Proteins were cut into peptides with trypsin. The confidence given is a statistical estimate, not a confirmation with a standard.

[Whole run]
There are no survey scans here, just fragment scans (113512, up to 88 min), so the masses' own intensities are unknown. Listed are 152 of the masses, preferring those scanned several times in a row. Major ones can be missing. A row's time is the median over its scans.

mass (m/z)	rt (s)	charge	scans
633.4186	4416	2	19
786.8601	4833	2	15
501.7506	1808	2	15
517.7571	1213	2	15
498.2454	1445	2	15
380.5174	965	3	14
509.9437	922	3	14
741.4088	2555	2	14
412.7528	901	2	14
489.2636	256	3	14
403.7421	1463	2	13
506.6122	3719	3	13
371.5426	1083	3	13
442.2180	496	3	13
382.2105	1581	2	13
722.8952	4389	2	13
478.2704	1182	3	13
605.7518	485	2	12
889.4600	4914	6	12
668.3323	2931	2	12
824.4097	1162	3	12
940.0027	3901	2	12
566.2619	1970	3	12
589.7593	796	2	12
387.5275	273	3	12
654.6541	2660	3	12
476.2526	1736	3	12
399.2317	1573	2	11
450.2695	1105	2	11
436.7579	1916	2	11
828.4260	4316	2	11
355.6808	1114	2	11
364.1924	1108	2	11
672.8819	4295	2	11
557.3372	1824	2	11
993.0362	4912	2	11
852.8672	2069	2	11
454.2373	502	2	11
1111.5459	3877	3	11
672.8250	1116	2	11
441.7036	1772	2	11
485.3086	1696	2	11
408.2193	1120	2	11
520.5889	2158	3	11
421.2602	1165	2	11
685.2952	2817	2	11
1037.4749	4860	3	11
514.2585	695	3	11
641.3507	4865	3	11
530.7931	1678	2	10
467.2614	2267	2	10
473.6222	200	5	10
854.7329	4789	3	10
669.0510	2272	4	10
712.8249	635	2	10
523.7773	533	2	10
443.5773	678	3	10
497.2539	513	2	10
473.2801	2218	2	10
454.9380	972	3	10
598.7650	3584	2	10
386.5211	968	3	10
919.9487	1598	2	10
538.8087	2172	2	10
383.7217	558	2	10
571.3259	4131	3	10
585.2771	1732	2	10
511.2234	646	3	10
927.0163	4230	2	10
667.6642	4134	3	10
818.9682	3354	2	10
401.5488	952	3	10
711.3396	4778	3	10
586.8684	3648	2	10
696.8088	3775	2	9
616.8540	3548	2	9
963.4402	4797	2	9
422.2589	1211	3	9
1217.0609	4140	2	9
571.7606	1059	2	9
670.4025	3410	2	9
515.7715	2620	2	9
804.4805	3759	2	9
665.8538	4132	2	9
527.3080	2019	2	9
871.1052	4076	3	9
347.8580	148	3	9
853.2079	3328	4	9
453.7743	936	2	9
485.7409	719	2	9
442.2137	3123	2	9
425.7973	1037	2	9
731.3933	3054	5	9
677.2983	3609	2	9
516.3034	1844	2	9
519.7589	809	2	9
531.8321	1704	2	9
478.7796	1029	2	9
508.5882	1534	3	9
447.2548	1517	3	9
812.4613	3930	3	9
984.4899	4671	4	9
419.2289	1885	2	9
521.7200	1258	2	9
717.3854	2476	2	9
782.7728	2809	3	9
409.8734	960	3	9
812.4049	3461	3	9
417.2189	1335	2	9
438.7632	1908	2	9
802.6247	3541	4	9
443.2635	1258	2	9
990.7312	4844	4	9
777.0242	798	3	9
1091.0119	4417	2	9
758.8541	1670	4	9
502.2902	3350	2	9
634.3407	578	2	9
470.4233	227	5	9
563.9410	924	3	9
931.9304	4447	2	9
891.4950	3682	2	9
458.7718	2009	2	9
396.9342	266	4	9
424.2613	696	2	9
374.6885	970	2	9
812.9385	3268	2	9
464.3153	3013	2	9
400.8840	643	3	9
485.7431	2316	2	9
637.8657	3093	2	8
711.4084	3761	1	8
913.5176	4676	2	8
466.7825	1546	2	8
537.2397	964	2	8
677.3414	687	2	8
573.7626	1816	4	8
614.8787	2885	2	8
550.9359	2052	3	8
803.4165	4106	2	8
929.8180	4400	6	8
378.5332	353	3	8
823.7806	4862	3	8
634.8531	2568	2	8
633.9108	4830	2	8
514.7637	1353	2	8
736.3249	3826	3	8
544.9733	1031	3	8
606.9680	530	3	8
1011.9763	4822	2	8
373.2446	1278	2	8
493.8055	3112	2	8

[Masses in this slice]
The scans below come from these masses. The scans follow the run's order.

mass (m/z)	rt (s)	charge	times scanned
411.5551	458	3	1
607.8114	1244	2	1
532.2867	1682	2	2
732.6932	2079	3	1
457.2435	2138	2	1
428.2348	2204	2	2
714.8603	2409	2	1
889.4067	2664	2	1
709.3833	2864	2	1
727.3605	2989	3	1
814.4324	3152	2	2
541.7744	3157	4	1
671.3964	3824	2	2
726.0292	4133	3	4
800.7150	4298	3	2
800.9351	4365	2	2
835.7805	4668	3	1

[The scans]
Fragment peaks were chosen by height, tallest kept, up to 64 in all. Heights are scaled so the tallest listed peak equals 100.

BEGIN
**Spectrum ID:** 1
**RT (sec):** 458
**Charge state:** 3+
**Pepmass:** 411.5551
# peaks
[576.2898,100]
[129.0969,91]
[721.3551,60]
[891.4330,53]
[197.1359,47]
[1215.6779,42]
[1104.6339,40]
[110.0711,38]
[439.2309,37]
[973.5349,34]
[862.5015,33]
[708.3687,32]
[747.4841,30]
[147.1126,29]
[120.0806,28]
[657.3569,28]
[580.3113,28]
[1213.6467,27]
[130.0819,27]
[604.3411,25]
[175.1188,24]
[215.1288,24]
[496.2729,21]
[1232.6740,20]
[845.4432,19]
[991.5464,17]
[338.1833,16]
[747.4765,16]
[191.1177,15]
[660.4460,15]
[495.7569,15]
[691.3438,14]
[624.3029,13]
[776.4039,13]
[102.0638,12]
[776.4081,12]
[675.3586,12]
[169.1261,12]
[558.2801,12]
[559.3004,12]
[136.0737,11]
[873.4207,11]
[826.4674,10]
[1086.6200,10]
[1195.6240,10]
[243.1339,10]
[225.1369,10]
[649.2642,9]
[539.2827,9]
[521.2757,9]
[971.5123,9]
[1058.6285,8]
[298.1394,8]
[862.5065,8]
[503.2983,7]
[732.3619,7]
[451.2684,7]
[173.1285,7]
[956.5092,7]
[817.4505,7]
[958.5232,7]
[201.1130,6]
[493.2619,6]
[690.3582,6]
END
Best match: QIVDTVHTYR selected as M+1 (confident, 99%)
Marked peaks:
175.1188  y_1+
338.1833  y_2+
439.2309  y_3+
576.2898  y_4+
675.3586  y_5+
776.4039  y_6+
891.4330  y_7+
495.7569  y_8++
558.2801  y_4-H2O+
873.4207  y_7-H2O+
539.2827  b_5-H2O+
110.0711  imm(H)
136.0737  imm(Y)

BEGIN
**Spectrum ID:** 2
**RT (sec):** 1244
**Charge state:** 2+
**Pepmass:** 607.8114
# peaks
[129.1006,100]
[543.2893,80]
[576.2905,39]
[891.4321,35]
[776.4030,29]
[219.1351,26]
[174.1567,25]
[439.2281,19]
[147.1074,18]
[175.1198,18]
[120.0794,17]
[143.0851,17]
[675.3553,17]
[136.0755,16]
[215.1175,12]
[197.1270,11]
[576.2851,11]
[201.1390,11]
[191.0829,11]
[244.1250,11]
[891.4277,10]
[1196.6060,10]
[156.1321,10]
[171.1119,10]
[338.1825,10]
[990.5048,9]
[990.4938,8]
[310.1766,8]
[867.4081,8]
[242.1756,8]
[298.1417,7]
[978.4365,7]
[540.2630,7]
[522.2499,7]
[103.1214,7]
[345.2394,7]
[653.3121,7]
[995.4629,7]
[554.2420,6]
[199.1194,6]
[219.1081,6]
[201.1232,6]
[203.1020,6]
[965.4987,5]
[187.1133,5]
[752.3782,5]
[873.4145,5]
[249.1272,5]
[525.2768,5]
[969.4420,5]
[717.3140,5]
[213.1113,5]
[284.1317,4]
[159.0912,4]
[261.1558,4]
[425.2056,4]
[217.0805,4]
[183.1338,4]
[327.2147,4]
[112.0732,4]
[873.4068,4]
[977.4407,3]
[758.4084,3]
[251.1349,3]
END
Best match: (pyro)-QIVDTVHTYR (confident, 99%)
Marked peaks:
175.1198  y_1+
338.1825  y_2+
439.2281  y_3+
576.2905  y_4+
675.3553  y_5+
891.4321  y_7+
990.5048  y_8+
540.2630  b_5+
776.4030  b_7+
758.4084  y_6-H2O+
873.4145  y_7-H2O+
543.2893  y_9-H2O++
522.2499  b_5-H2O+
197.1270  a_2+
136.0755  imm(Y)

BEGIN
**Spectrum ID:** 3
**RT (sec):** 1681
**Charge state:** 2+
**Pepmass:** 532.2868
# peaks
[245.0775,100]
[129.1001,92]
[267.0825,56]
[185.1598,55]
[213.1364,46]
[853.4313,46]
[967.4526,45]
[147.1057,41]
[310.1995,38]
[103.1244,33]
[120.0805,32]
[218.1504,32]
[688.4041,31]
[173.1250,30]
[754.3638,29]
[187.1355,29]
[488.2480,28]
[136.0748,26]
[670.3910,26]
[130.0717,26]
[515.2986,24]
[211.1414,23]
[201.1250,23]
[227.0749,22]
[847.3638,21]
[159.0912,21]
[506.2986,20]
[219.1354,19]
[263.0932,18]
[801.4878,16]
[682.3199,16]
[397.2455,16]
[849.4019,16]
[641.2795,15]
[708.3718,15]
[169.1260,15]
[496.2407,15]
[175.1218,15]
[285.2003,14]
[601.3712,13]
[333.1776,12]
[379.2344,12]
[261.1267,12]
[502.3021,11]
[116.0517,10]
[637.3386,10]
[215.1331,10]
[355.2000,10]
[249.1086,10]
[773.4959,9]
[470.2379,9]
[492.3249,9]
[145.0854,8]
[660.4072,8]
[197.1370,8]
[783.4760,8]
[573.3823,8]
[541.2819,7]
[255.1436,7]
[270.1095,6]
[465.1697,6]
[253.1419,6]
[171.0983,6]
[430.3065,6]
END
Best match: KYPIVSIED (confident, 98%)
Marked peaks:
502.3021  b_4+
601.3712  b_5+
688.4041  b_6+
801.4878  b_7+
245.0775  y_2-H2O+
670.3910  b_6-H2O+
783.4760  b_7-H2O+
660.4072  a_6+
773.4959  a_7+
136.0748  imm(Y)

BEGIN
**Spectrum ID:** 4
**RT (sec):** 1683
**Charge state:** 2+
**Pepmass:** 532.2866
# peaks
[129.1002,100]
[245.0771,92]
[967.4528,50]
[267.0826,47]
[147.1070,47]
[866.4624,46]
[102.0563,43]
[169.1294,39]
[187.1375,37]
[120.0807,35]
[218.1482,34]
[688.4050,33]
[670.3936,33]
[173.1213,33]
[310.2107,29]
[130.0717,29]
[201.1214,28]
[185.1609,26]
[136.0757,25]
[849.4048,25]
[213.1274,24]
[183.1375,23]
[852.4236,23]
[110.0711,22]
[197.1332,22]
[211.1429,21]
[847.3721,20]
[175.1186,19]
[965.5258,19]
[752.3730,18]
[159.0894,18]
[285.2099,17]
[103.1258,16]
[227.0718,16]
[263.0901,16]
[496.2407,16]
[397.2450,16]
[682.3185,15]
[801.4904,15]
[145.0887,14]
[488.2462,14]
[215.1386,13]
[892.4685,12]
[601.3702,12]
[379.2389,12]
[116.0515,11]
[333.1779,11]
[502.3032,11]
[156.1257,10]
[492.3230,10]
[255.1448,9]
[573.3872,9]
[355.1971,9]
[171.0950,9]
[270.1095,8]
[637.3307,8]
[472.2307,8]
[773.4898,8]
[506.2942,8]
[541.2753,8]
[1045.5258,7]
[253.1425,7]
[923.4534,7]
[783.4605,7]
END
Same precursor as scan 3 and at about the same time. Shared peaks include scan 3's b_4+, b_5+, b_6+ and b_7+.
Best match: KYPIVSIED (confident, 98%)
Marked peaks:
263.0901  y_2+
502.3032  b_4+
601.3702  b_5+
688.4050  b_6+
801.4904  b_7+
245.0771  y_2-H2O+
670.3936  b_6-H2O+
773.4898  a_7+
102.0563  imm(E)
136.0757  imm(Y)

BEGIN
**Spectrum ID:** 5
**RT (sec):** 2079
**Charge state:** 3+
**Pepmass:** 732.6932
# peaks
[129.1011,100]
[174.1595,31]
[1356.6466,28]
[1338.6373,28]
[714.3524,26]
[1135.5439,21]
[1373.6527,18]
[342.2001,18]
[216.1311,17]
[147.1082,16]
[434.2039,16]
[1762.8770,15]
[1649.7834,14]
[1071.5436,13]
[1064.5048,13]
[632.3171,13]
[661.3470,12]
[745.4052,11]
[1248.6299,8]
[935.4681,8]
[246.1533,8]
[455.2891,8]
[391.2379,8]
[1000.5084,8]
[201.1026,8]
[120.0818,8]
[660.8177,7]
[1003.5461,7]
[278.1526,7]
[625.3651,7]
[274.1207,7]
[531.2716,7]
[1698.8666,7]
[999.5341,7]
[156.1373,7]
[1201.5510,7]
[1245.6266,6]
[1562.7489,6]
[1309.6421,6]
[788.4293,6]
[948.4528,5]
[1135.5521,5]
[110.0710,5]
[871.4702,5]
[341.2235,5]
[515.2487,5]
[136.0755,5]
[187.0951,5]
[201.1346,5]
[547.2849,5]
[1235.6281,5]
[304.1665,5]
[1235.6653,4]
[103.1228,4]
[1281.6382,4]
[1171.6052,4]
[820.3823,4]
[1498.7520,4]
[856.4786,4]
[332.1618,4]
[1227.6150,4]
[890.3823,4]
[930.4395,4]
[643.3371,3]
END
Best match: SKW(diox)LSGEQLAEM(ox)YHELVK (fairly confident, 90%)
Marked peaks:
625.3651  y_5+
788.4293  y_6+
935.4681  y_7+
1064.5048  y_8+
1135.5439  y_9+
1248.6299  y_10+
1562.7489  y_13+
1649.7834  y_14+
1762.8770  y_15+
216.1311  b_2+
434.2039  b_3+
547.2849  b_4+
820.3823  b_7+
948.4528  b_8+
531.2716  b_9++
129.1011  y_1-H2O+
871.4702  y_7-CH4SO+
1000.5084  y_8-CH4SO+
1071.5436  y_9-CH4SO+
1498.7520  y_13-CH4SO+
1698.8666  y_15-CH4SO+
930.4395  b_8-H2O+
342.2001  internal ELV
110.0710  imm(H)
136.0755  imm(Y)

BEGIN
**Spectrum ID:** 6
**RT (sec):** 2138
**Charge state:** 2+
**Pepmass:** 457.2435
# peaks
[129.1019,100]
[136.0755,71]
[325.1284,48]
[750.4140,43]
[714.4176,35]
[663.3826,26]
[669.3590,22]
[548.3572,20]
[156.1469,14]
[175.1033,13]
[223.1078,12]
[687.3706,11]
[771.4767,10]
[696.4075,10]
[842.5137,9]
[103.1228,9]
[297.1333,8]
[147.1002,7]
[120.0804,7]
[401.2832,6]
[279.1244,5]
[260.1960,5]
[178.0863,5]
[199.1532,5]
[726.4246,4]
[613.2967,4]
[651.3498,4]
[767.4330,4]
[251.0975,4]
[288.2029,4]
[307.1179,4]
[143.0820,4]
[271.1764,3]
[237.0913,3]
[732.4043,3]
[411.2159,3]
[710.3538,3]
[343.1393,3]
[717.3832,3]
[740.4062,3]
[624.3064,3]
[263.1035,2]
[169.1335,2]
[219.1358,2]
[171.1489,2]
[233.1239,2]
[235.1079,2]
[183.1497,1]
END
Best match: YSDFLLR (tentative, 50%); YSDFILR (tentative, 50%)
These differ only by I and L, which have the same mass.
Marked peaks (top candidate):
288.2029  y_2+
401.2832  y_3+
548.3572  y_4+
663.3826  y_5+
750.4140  y_6+
271.1764  y_2-NH3+
732.4043  y_6-H2O+
223.1078  a_2+
120.0804  imm(F)
136.0755  imm(Y)

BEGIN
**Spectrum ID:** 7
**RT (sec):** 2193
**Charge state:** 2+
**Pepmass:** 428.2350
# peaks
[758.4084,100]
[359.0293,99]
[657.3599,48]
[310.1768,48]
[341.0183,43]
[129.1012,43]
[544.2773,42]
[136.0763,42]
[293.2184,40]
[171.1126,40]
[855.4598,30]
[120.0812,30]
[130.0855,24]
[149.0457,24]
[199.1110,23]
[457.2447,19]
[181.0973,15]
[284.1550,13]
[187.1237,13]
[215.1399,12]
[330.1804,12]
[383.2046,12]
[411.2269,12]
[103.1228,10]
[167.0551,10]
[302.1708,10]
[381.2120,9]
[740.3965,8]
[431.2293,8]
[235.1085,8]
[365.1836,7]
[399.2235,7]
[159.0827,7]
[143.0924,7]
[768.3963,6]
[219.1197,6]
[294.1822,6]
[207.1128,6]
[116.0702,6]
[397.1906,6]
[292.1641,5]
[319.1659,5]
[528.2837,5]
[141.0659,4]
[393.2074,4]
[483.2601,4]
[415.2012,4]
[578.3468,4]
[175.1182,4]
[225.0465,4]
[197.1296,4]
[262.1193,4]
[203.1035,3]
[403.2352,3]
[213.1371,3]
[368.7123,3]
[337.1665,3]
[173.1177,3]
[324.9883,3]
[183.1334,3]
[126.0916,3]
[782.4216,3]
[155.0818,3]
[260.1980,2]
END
Best match: PTLSFYK (confident, 99%)
Marked peaks:
310.1768  y_2+
457.2447  y_3+
544.2773  y_4+
657.3599  y_5+
758.4084  y_6+
399.2235  b_4+
129.1012  y_1-H2O+
130.0855  y_1-NH3+
292.1641  y_2-H2O+
740.3965  y_6-H2O+
181.0973  b_2-H2O+
294.1822  b_3-H2O+
381.2120  b_4-H2O+
528.2837  b_5-H2O+
171.1126  a_2+
855.4598  precursor+
197.1296  internal TL-H2O
207.1128  internal SF-CO
215.1399  internal TL
235.1085  internal SF
302.1708  internal TLS
120.0812  imm(F)
136.0763  imm(Y)

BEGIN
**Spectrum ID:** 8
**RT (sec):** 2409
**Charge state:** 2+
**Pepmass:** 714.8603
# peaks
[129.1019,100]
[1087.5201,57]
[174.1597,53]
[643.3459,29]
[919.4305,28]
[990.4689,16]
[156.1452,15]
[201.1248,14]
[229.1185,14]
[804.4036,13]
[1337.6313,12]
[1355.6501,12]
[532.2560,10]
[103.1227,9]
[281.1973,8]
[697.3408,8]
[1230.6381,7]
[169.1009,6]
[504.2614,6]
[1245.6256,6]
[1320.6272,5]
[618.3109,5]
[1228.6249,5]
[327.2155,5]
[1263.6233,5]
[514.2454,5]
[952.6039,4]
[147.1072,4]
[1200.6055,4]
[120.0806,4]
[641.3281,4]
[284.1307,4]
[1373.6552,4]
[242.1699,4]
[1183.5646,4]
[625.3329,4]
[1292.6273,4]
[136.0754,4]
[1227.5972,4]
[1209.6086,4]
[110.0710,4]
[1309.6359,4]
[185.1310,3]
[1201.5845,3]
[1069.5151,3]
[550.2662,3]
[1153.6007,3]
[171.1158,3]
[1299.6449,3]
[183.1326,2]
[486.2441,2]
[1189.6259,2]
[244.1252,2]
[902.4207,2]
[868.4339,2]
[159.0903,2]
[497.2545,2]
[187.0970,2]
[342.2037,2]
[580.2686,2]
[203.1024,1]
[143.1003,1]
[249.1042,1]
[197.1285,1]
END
Best match: DLLPAN(deam)SVNPMTR (confident, 99%)
Marked peaks:
504.2614  y_4+
804.4036  y_7+
919.4305  y_8+
990.4689  y_9+
1087.5201  y_10+
1200.6055  y_11+
229.1185  b_2+
342.2037  b_3+
1069.5151  y_10-H2O+
201.1248  a_2+

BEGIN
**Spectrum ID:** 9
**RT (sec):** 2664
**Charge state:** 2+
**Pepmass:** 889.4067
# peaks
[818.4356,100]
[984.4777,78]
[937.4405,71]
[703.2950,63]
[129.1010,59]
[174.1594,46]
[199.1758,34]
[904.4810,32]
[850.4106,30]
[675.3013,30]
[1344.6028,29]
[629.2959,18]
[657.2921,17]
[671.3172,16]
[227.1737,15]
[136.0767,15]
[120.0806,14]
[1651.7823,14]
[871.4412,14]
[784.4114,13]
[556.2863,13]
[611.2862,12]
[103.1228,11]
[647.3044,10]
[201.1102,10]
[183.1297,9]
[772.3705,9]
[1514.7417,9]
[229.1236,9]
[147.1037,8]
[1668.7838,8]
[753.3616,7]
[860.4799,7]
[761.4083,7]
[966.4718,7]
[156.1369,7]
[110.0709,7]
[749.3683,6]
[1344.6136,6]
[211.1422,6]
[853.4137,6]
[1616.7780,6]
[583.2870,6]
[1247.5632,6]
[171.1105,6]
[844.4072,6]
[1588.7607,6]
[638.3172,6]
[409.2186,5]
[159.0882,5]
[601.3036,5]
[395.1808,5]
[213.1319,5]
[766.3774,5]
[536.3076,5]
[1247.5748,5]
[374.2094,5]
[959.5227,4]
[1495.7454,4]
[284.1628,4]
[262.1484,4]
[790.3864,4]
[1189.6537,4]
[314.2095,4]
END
Best match: unidentified

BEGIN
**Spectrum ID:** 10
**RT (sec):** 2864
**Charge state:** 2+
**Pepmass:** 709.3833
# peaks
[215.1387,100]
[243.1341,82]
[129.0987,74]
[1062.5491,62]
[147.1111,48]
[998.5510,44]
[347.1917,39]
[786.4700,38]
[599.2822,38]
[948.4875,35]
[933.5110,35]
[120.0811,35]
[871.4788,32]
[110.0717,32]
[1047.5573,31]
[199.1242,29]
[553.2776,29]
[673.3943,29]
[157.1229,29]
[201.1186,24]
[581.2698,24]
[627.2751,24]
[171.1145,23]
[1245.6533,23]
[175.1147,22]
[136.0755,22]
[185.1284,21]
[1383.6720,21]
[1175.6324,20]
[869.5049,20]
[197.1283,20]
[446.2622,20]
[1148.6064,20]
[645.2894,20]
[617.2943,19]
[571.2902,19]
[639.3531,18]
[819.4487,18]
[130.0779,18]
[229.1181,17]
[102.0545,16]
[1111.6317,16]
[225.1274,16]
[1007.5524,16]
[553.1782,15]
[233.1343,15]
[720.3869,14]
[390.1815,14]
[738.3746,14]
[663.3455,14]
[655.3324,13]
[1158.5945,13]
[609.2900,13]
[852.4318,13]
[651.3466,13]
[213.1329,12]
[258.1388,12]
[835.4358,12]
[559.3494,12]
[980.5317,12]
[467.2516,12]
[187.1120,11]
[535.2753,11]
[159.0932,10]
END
Best match: ELIEM(ox)LNLVAEK (fairly confident, 90%); EIIEM(ox)LNLVAEK (doubtful, 10%)
These differ only by I and L, which have the same mass.
Marked peaks (top candidate):
147.1111  y_1+
347.1917  y_3+
446.2622  y_4+
559.3494  y_5+
673.3943  y_6+
786.4700  y_7+
933.5110  y_8+
467.2516  y_8++
1062.5491  y_9+
1175.6324  y_10+
243.1341  b_2+
869.5049  y_8-CH4SO+
998.5510  y_9-CH4SO+
1111.6317  y_10-CH4SO+
1158.5945  y_10-NH3+
225.1274  b_2-H2O+
102.0545  a_1+
215.1387  a_2+

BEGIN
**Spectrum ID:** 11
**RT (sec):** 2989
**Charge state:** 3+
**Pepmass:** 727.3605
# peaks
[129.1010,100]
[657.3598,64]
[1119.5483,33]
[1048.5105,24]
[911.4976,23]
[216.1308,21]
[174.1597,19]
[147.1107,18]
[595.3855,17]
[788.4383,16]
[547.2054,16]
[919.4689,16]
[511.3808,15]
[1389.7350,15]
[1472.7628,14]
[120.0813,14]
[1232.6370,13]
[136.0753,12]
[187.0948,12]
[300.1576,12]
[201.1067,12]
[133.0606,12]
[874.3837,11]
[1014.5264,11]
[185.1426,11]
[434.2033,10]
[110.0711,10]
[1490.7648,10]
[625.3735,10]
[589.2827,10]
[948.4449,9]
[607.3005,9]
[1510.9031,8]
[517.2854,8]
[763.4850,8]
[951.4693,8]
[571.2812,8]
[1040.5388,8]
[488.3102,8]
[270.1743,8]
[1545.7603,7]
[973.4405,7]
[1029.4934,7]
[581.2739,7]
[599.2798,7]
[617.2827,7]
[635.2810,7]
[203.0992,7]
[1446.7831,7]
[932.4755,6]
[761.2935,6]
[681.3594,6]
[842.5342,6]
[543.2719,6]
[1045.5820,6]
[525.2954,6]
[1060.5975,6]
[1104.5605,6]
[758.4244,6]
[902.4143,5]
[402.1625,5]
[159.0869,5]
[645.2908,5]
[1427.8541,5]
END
Relative to scan 5, the neutral mass is about 16.00 Da lighter. Shared peaks include that scan's b_2+, b_3+, b_8+, y_5+ and y_6+. Shifted by that mass: that scan's y_7+ to 919.4689, y_8+ to 1048.5105, y_9+ to 1119.5483, y_10+ to 1232.6370.
Best match: SKW(diox)LSGEQLAEMYHELVK (fairly confident, 90%)
Marked peaks:
147.1107  y_1+
488.3102  y_4+
625.3735  y_5+
788.4383  y_6+
919.4689  y_7+
1048.5105  y_8+
1119.5483  y_9+
1232.6370  y_10+
216.1308  b_2+
434.2033  b_3+
948.4449  b_8+
129.1010  y_1-H2O+
617.2827  b_5-NH3+
902.4143  b_15-H2O++
402.1625  internal SGEQ
110.0711  imm(H)
136.0753  imm(Y)

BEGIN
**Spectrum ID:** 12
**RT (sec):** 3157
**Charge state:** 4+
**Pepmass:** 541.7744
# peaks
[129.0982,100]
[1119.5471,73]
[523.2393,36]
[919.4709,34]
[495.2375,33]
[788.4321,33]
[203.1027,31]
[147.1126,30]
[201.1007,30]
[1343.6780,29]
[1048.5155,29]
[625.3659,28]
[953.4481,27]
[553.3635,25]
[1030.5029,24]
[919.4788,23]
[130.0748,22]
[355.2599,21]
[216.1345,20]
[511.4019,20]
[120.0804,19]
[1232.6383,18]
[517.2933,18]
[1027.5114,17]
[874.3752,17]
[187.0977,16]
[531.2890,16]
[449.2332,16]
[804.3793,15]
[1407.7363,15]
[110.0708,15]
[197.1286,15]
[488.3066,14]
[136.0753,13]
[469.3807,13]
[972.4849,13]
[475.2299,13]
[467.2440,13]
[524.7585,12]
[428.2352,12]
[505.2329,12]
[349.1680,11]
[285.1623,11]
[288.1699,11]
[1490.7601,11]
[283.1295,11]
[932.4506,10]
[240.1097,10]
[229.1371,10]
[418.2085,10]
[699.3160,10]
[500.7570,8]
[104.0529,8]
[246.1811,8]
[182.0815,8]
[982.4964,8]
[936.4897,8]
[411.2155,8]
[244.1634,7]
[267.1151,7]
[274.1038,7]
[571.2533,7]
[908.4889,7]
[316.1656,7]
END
Compared with scan 5, this peptide measures about 31.99 Da lighter. Shared peaks include scan 5's b_2+, y_5+ and y_6+.
Best match: SKW(ox)LSGEQLAEMYHELVK (fairly confident, 90%)
Marked peaks:
147.1126  y_1+
246.1811  y_2+
488.3066  y_4+
625.3659  y_5+
788.4321  y_6+
919.4709  y_7+
1048.5155  y_8+
524.7585  y_8++
1119.5471  y_9+
1232.6383  y_10+
216.1345  b_2+
418.2085  b_3+
531.2890  b_4+
804.3793  b_7+
932.4506  b_8+
1030.5029  y_8-H2O+
1343.6780  y_11-NH3+
1027.5114  b_9-H2O+
274.1038  internal SGE
104.0529  imm(M)
110.0708  imm(H)
136.0753  imm(Y)

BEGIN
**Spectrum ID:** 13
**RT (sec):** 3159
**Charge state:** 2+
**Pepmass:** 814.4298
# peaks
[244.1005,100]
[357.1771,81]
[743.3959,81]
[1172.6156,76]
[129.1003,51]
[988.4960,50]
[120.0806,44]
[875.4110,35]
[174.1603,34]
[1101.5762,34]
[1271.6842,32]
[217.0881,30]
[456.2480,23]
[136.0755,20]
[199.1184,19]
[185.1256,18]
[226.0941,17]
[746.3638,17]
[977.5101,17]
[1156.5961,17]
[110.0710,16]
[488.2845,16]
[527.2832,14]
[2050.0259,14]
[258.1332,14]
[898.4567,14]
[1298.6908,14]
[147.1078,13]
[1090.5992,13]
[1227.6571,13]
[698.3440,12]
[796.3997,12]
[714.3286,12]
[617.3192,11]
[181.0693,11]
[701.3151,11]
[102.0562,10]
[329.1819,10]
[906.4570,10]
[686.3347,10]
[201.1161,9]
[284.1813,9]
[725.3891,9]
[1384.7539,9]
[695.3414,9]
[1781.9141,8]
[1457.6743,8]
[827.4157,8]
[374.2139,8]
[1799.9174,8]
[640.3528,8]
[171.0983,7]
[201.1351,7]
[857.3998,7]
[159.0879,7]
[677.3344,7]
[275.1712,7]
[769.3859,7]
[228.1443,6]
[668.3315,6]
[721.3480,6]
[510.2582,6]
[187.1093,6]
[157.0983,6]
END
Best match: NELVALLEEENVQK (confident, 99%)
Marked peaks:
275.1712  y_2+
488.2845  y_4+
617.3192  y_5+
746.3638  y_6+
875.4110  y_7+
988.4960  y_8+
1101.5762  y_9+
1172.6156  y_10+
1271.6842  y_11+
357.1771  b_3+
456.2480  b_4+
527.2832  b_5+
857.3998  y_7-H2O+
510.2582  b_5-NH3+
329.1819  a_3+
102.0562  imm(E)

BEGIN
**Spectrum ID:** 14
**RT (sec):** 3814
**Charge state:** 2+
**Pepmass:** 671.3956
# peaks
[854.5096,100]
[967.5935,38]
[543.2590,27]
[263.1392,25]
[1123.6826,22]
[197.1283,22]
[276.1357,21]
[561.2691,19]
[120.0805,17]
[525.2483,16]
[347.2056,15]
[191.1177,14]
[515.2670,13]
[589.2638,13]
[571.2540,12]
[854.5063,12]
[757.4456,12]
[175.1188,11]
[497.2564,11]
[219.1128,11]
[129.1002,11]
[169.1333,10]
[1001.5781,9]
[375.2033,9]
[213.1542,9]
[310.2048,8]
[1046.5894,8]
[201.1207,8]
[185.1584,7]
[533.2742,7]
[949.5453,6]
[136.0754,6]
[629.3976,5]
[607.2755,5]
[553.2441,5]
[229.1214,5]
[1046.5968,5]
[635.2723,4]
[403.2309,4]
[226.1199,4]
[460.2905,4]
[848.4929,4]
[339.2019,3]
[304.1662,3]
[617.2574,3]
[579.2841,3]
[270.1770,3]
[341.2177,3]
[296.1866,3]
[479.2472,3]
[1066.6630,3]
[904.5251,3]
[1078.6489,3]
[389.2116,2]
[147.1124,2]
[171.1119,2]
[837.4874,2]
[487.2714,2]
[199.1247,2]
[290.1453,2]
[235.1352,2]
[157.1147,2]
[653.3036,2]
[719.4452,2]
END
Best match: AFGVLPQLIIDR (confident, 99%)
Marked peaks:
175.1188  y_1+
290.1453  y_2+
403.2309  y_3+
629.3976  y_5+
854.5096  y_7+
967.5935  y_8+
1066.6630  y_9+
1123.6826  y_10+
219.1128  b_2+
276.1357  b_3+
375.2033  b_4+
837.4874  y_7-NH3+
191.1177  a_2+
347.2056  a_4+
226.1199  internal PQ
304.1662  internal FGV
339.2019  internal LPQ
120.0805  imm(F)

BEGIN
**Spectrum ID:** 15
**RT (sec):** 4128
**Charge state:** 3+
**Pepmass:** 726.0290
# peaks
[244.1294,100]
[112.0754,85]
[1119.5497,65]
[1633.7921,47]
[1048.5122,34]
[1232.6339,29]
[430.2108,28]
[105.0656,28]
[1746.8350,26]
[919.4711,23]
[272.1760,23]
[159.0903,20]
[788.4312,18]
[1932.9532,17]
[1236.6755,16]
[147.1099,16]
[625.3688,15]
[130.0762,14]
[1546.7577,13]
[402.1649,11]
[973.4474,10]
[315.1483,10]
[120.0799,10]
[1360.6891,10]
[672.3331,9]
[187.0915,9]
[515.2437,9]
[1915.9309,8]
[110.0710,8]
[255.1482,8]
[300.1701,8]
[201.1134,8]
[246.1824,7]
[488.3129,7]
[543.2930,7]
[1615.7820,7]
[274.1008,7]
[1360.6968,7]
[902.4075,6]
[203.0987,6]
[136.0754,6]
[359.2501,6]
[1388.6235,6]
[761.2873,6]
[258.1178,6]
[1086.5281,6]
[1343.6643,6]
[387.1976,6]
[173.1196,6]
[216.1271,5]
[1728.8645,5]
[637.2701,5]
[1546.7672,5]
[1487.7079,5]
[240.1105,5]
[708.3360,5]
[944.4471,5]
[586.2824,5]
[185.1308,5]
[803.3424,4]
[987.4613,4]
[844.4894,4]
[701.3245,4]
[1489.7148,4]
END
Against scan 11, this peptide measures about 3.99 Da lighter. Shared peaks include that scan's y_4+, y_5+, y_6+, y_7+, y_8+, y_9+ and y_10+. Shifted by that mass: scan 11's b_3+ to 430.2108, b_8+ to 944.4471.
Best match: SK(fo)WLSGEQLAEMYHELVK (fairly confident, 90%)
Marked peaks:
246.1824  y_2+
488.3129  y_4+
625.3688  y_5+
788.4312  y_6+
919.4711  y_7+
1048.5122  y_8+
1119.5497  y_9+
1232.6339  y_10+
1360.6968  y_11+
1546.7577  y_13+
1633.7921  y_14+
1932.9532  y_16+
244.1294  b_2+
430.2108  b_3+
543.2930  b_4+
944.4471  b_8+
1343.6643  y_11-NH3+
672.3331  y_11-NH3++
1615.7820  y_14-H2O+
1728.8645  y_15-H2O+
1915.9309  y_16-NH3+
272.1760  internal WL-CO
300.1701  internal WL
402.1649  internal SGEQ
110.0710  imm(H)
136.0754  imm(Y)
159.0903  imm(W)

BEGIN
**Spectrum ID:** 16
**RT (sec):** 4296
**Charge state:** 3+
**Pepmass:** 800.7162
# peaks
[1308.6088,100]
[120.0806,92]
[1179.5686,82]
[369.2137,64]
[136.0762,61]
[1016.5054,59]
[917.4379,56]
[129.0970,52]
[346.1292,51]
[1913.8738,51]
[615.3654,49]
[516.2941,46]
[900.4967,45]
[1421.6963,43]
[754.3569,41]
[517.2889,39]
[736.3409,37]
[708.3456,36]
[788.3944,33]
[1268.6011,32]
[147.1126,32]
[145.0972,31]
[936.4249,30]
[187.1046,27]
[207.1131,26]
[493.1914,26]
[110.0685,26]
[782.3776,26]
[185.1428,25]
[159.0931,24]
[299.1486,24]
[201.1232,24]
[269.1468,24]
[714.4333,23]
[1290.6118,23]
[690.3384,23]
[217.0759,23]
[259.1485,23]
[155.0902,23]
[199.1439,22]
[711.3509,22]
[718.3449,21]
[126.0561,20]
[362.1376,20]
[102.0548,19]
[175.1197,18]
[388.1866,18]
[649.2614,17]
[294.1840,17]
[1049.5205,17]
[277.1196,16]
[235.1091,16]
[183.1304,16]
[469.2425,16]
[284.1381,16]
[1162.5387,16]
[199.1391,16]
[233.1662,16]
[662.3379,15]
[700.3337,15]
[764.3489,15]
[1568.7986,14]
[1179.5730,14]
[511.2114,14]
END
Best match: ATNTVSEEFIEYVEDHELFK (confident, 99%)
Marked peaks:
147.1126  y_1+
294.1840  y_2+
788.3944  y_6+
917.4379  y_7+
1016.5054  y_8+
1179.5686  y_9+
1308.6088  y_10+
1421.6963  y_11+
711.3509  y_11++
1913.8738  y_15+
388.1866  b_4+
1162.5387  y_9-NH3+
1290.6118  y_10-H2O+
469.2425  b_5-H2O+
145.0972  a_2+
493.1914  internal SEEF
102.0548  imm(E)
120.0806  imm(F)
136.0762  imm(Y)

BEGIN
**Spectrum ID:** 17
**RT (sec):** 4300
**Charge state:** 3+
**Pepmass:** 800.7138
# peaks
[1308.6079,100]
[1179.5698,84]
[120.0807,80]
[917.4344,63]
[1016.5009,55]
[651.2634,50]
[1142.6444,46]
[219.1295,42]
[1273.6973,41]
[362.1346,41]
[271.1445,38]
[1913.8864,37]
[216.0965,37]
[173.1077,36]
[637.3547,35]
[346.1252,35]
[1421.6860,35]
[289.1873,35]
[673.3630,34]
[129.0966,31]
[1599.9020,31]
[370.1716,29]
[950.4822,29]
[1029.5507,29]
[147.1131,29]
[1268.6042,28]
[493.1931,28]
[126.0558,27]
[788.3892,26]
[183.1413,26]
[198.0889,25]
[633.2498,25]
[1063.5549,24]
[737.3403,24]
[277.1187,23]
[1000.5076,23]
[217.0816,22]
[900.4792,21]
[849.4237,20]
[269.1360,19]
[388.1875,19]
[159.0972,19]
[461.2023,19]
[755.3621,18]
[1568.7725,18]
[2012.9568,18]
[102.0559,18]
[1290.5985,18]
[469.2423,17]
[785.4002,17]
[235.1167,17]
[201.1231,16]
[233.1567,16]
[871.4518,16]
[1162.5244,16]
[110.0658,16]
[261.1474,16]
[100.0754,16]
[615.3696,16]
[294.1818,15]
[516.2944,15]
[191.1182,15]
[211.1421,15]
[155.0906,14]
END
The same precursor as scan 16 and at about the same time. Recurring here: scan 16's y_2+, y_6+, y_7+, y_8+, y_9+, y_10+, y_11+ and y_15+.
Best match: ATNTVSEEFIEYVEDHELFK (confident, 99%)
Marked peaks:
147.1131  y_1+
294.1818  y_2+
673.3630  y_5+
788.3892  y_6+
917.4344  y_7+
1016.5009  y_8+
1179.5698  y_9+
1308.6079  y_10+
1421.6860  y_11+
1568.7725  y_12+
1913.8864  y_15+
2012.9568  y_16+
388.1875  b_4+
1162.5244  y_9-NH3+
1290.5985  y_10-H2O+
370.1716  b_4-H2O+
469.2423  b_5-H2O+
346.1252  internal SEE
493.1931  internal SEEF
102.0559  imm(E)
120.0807  imm(F)

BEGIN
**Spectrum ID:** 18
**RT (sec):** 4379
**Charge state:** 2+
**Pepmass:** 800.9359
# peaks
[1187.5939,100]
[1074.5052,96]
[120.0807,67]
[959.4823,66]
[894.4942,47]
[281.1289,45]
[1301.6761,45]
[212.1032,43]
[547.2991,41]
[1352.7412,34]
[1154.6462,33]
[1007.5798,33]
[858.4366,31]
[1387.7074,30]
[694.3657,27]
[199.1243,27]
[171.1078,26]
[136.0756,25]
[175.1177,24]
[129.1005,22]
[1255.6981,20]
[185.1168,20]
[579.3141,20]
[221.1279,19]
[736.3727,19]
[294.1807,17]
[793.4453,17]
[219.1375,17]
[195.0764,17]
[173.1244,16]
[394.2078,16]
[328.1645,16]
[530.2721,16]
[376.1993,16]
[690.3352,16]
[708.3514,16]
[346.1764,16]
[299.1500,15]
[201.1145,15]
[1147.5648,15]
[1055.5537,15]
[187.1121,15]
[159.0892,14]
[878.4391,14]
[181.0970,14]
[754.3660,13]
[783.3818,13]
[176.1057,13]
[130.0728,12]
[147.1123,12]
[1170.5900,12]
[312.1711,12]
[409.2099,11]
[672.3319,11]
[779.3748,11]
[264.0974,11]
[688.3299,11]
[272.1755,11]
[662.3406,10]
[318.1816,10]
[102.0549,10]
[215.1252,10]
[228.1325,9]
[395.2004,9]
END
Best match: FTPTFITTIGIDFK (confident, 99%)
Marked peaks:
147.1123  y_1+
294.1807  y_2+
409.2099  y_3+
579.3141  y_5+
793.4453  y_7+
894.4942  y_8+
1007.5798  y_9+
1154.6462  y_10+
1255.6981  y_11+
1352.7412  y_12+
346.1764  b_3+
328.1645  b_3-H2O+
221.1279  a_2+
318.1816  a_3+
120.0807  imm(F)

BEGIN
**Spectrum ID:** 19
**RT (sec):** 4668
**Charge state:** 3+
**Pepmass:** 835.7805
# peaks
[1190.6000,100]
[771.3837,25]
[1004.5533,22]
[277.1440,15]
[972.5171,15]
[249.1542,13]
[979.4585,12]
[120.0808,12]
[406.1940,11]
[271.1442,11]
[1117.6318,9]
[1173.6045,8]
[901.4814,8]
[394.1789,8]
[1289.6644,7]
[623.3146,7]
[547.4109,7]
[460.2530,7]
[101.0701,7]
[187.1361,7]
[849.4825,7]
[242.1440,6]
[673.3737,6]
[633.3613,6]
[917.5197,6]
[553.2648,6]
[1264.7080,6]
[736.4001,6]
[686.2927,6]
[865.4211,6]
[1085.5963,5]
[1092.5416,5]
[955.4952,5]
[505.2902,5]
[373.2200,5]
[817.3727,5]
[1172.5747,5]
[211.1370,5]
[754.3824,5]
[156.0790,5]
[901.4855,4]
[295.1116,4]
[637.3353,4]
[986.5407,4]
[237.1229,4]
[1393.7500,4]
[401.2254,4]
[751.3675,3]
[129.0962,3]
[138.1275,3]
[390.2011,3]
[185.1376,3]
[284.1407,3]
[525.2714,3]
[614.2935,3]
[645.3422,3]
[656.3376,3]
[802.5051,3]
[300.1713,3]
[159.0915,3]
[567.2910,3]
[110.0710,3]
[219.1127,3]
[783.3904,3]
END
Best match: FAIDQVVEALKVPLN(deam)NQYSPTR selected as M+2 (leaning, 75%); FAIDQVVEALKVPLNNQYSPTR selected as M+3 (doubtful, 5%)
Either deamidation, or the instrument picked a heavier isotope.
Marked peaks (top candidate):
373.2200  y_3+
460.2530  y_4+
623.3146  y_5+
751.3675  y_6+
865.4211  y_7+
1190.6000  y_10+
1289.6644  y_11+
219.1127  b_2+
1172.5747  y_10-H2O+
656.3376  b_6-H2O+
955.4952  b_9-H2O+
101.0701  imm(Q)
120.0808  imm(F)

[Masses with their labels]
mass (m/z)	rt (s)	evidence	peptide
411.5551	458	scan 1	QIVDTVHTYR selected as M+1
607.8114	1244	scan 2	(pyro)-QIVDTVHTYR
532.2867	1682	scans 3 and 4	KYPIVSIED
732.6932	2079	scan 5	SKW(diox)LSGEQLAEM(ox)YHELVK
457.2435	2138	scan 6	YSDFLLR (I or L uncertain)
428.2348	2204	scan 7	PTLSFYK
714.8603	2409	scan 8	DLLPAN(deam)SVNPMTR
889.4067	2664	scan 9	unknown
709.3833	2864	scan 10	ELIEM(ox)LNLVAEK
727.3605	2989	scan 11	SKW(diox)LSGEQLAEMYHELVK
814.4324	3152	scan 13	NELVALLEEENVQK
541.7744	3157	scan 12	SKW(ox)LSGEQLAEMYHELVK
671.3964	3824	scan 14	AFGVLPQLIIDR
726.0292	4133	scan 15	SK(fo)WLSGEQLAEMYHELVK
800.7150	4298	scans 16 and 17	ATNTVSEEFIEYVEDHELFK
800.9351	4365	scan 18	FTPTFITTIGIDFK
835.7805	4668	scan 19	FAIDQVVEALKVPLN(deam)NQYSPTR selected as M+2 (uncertain)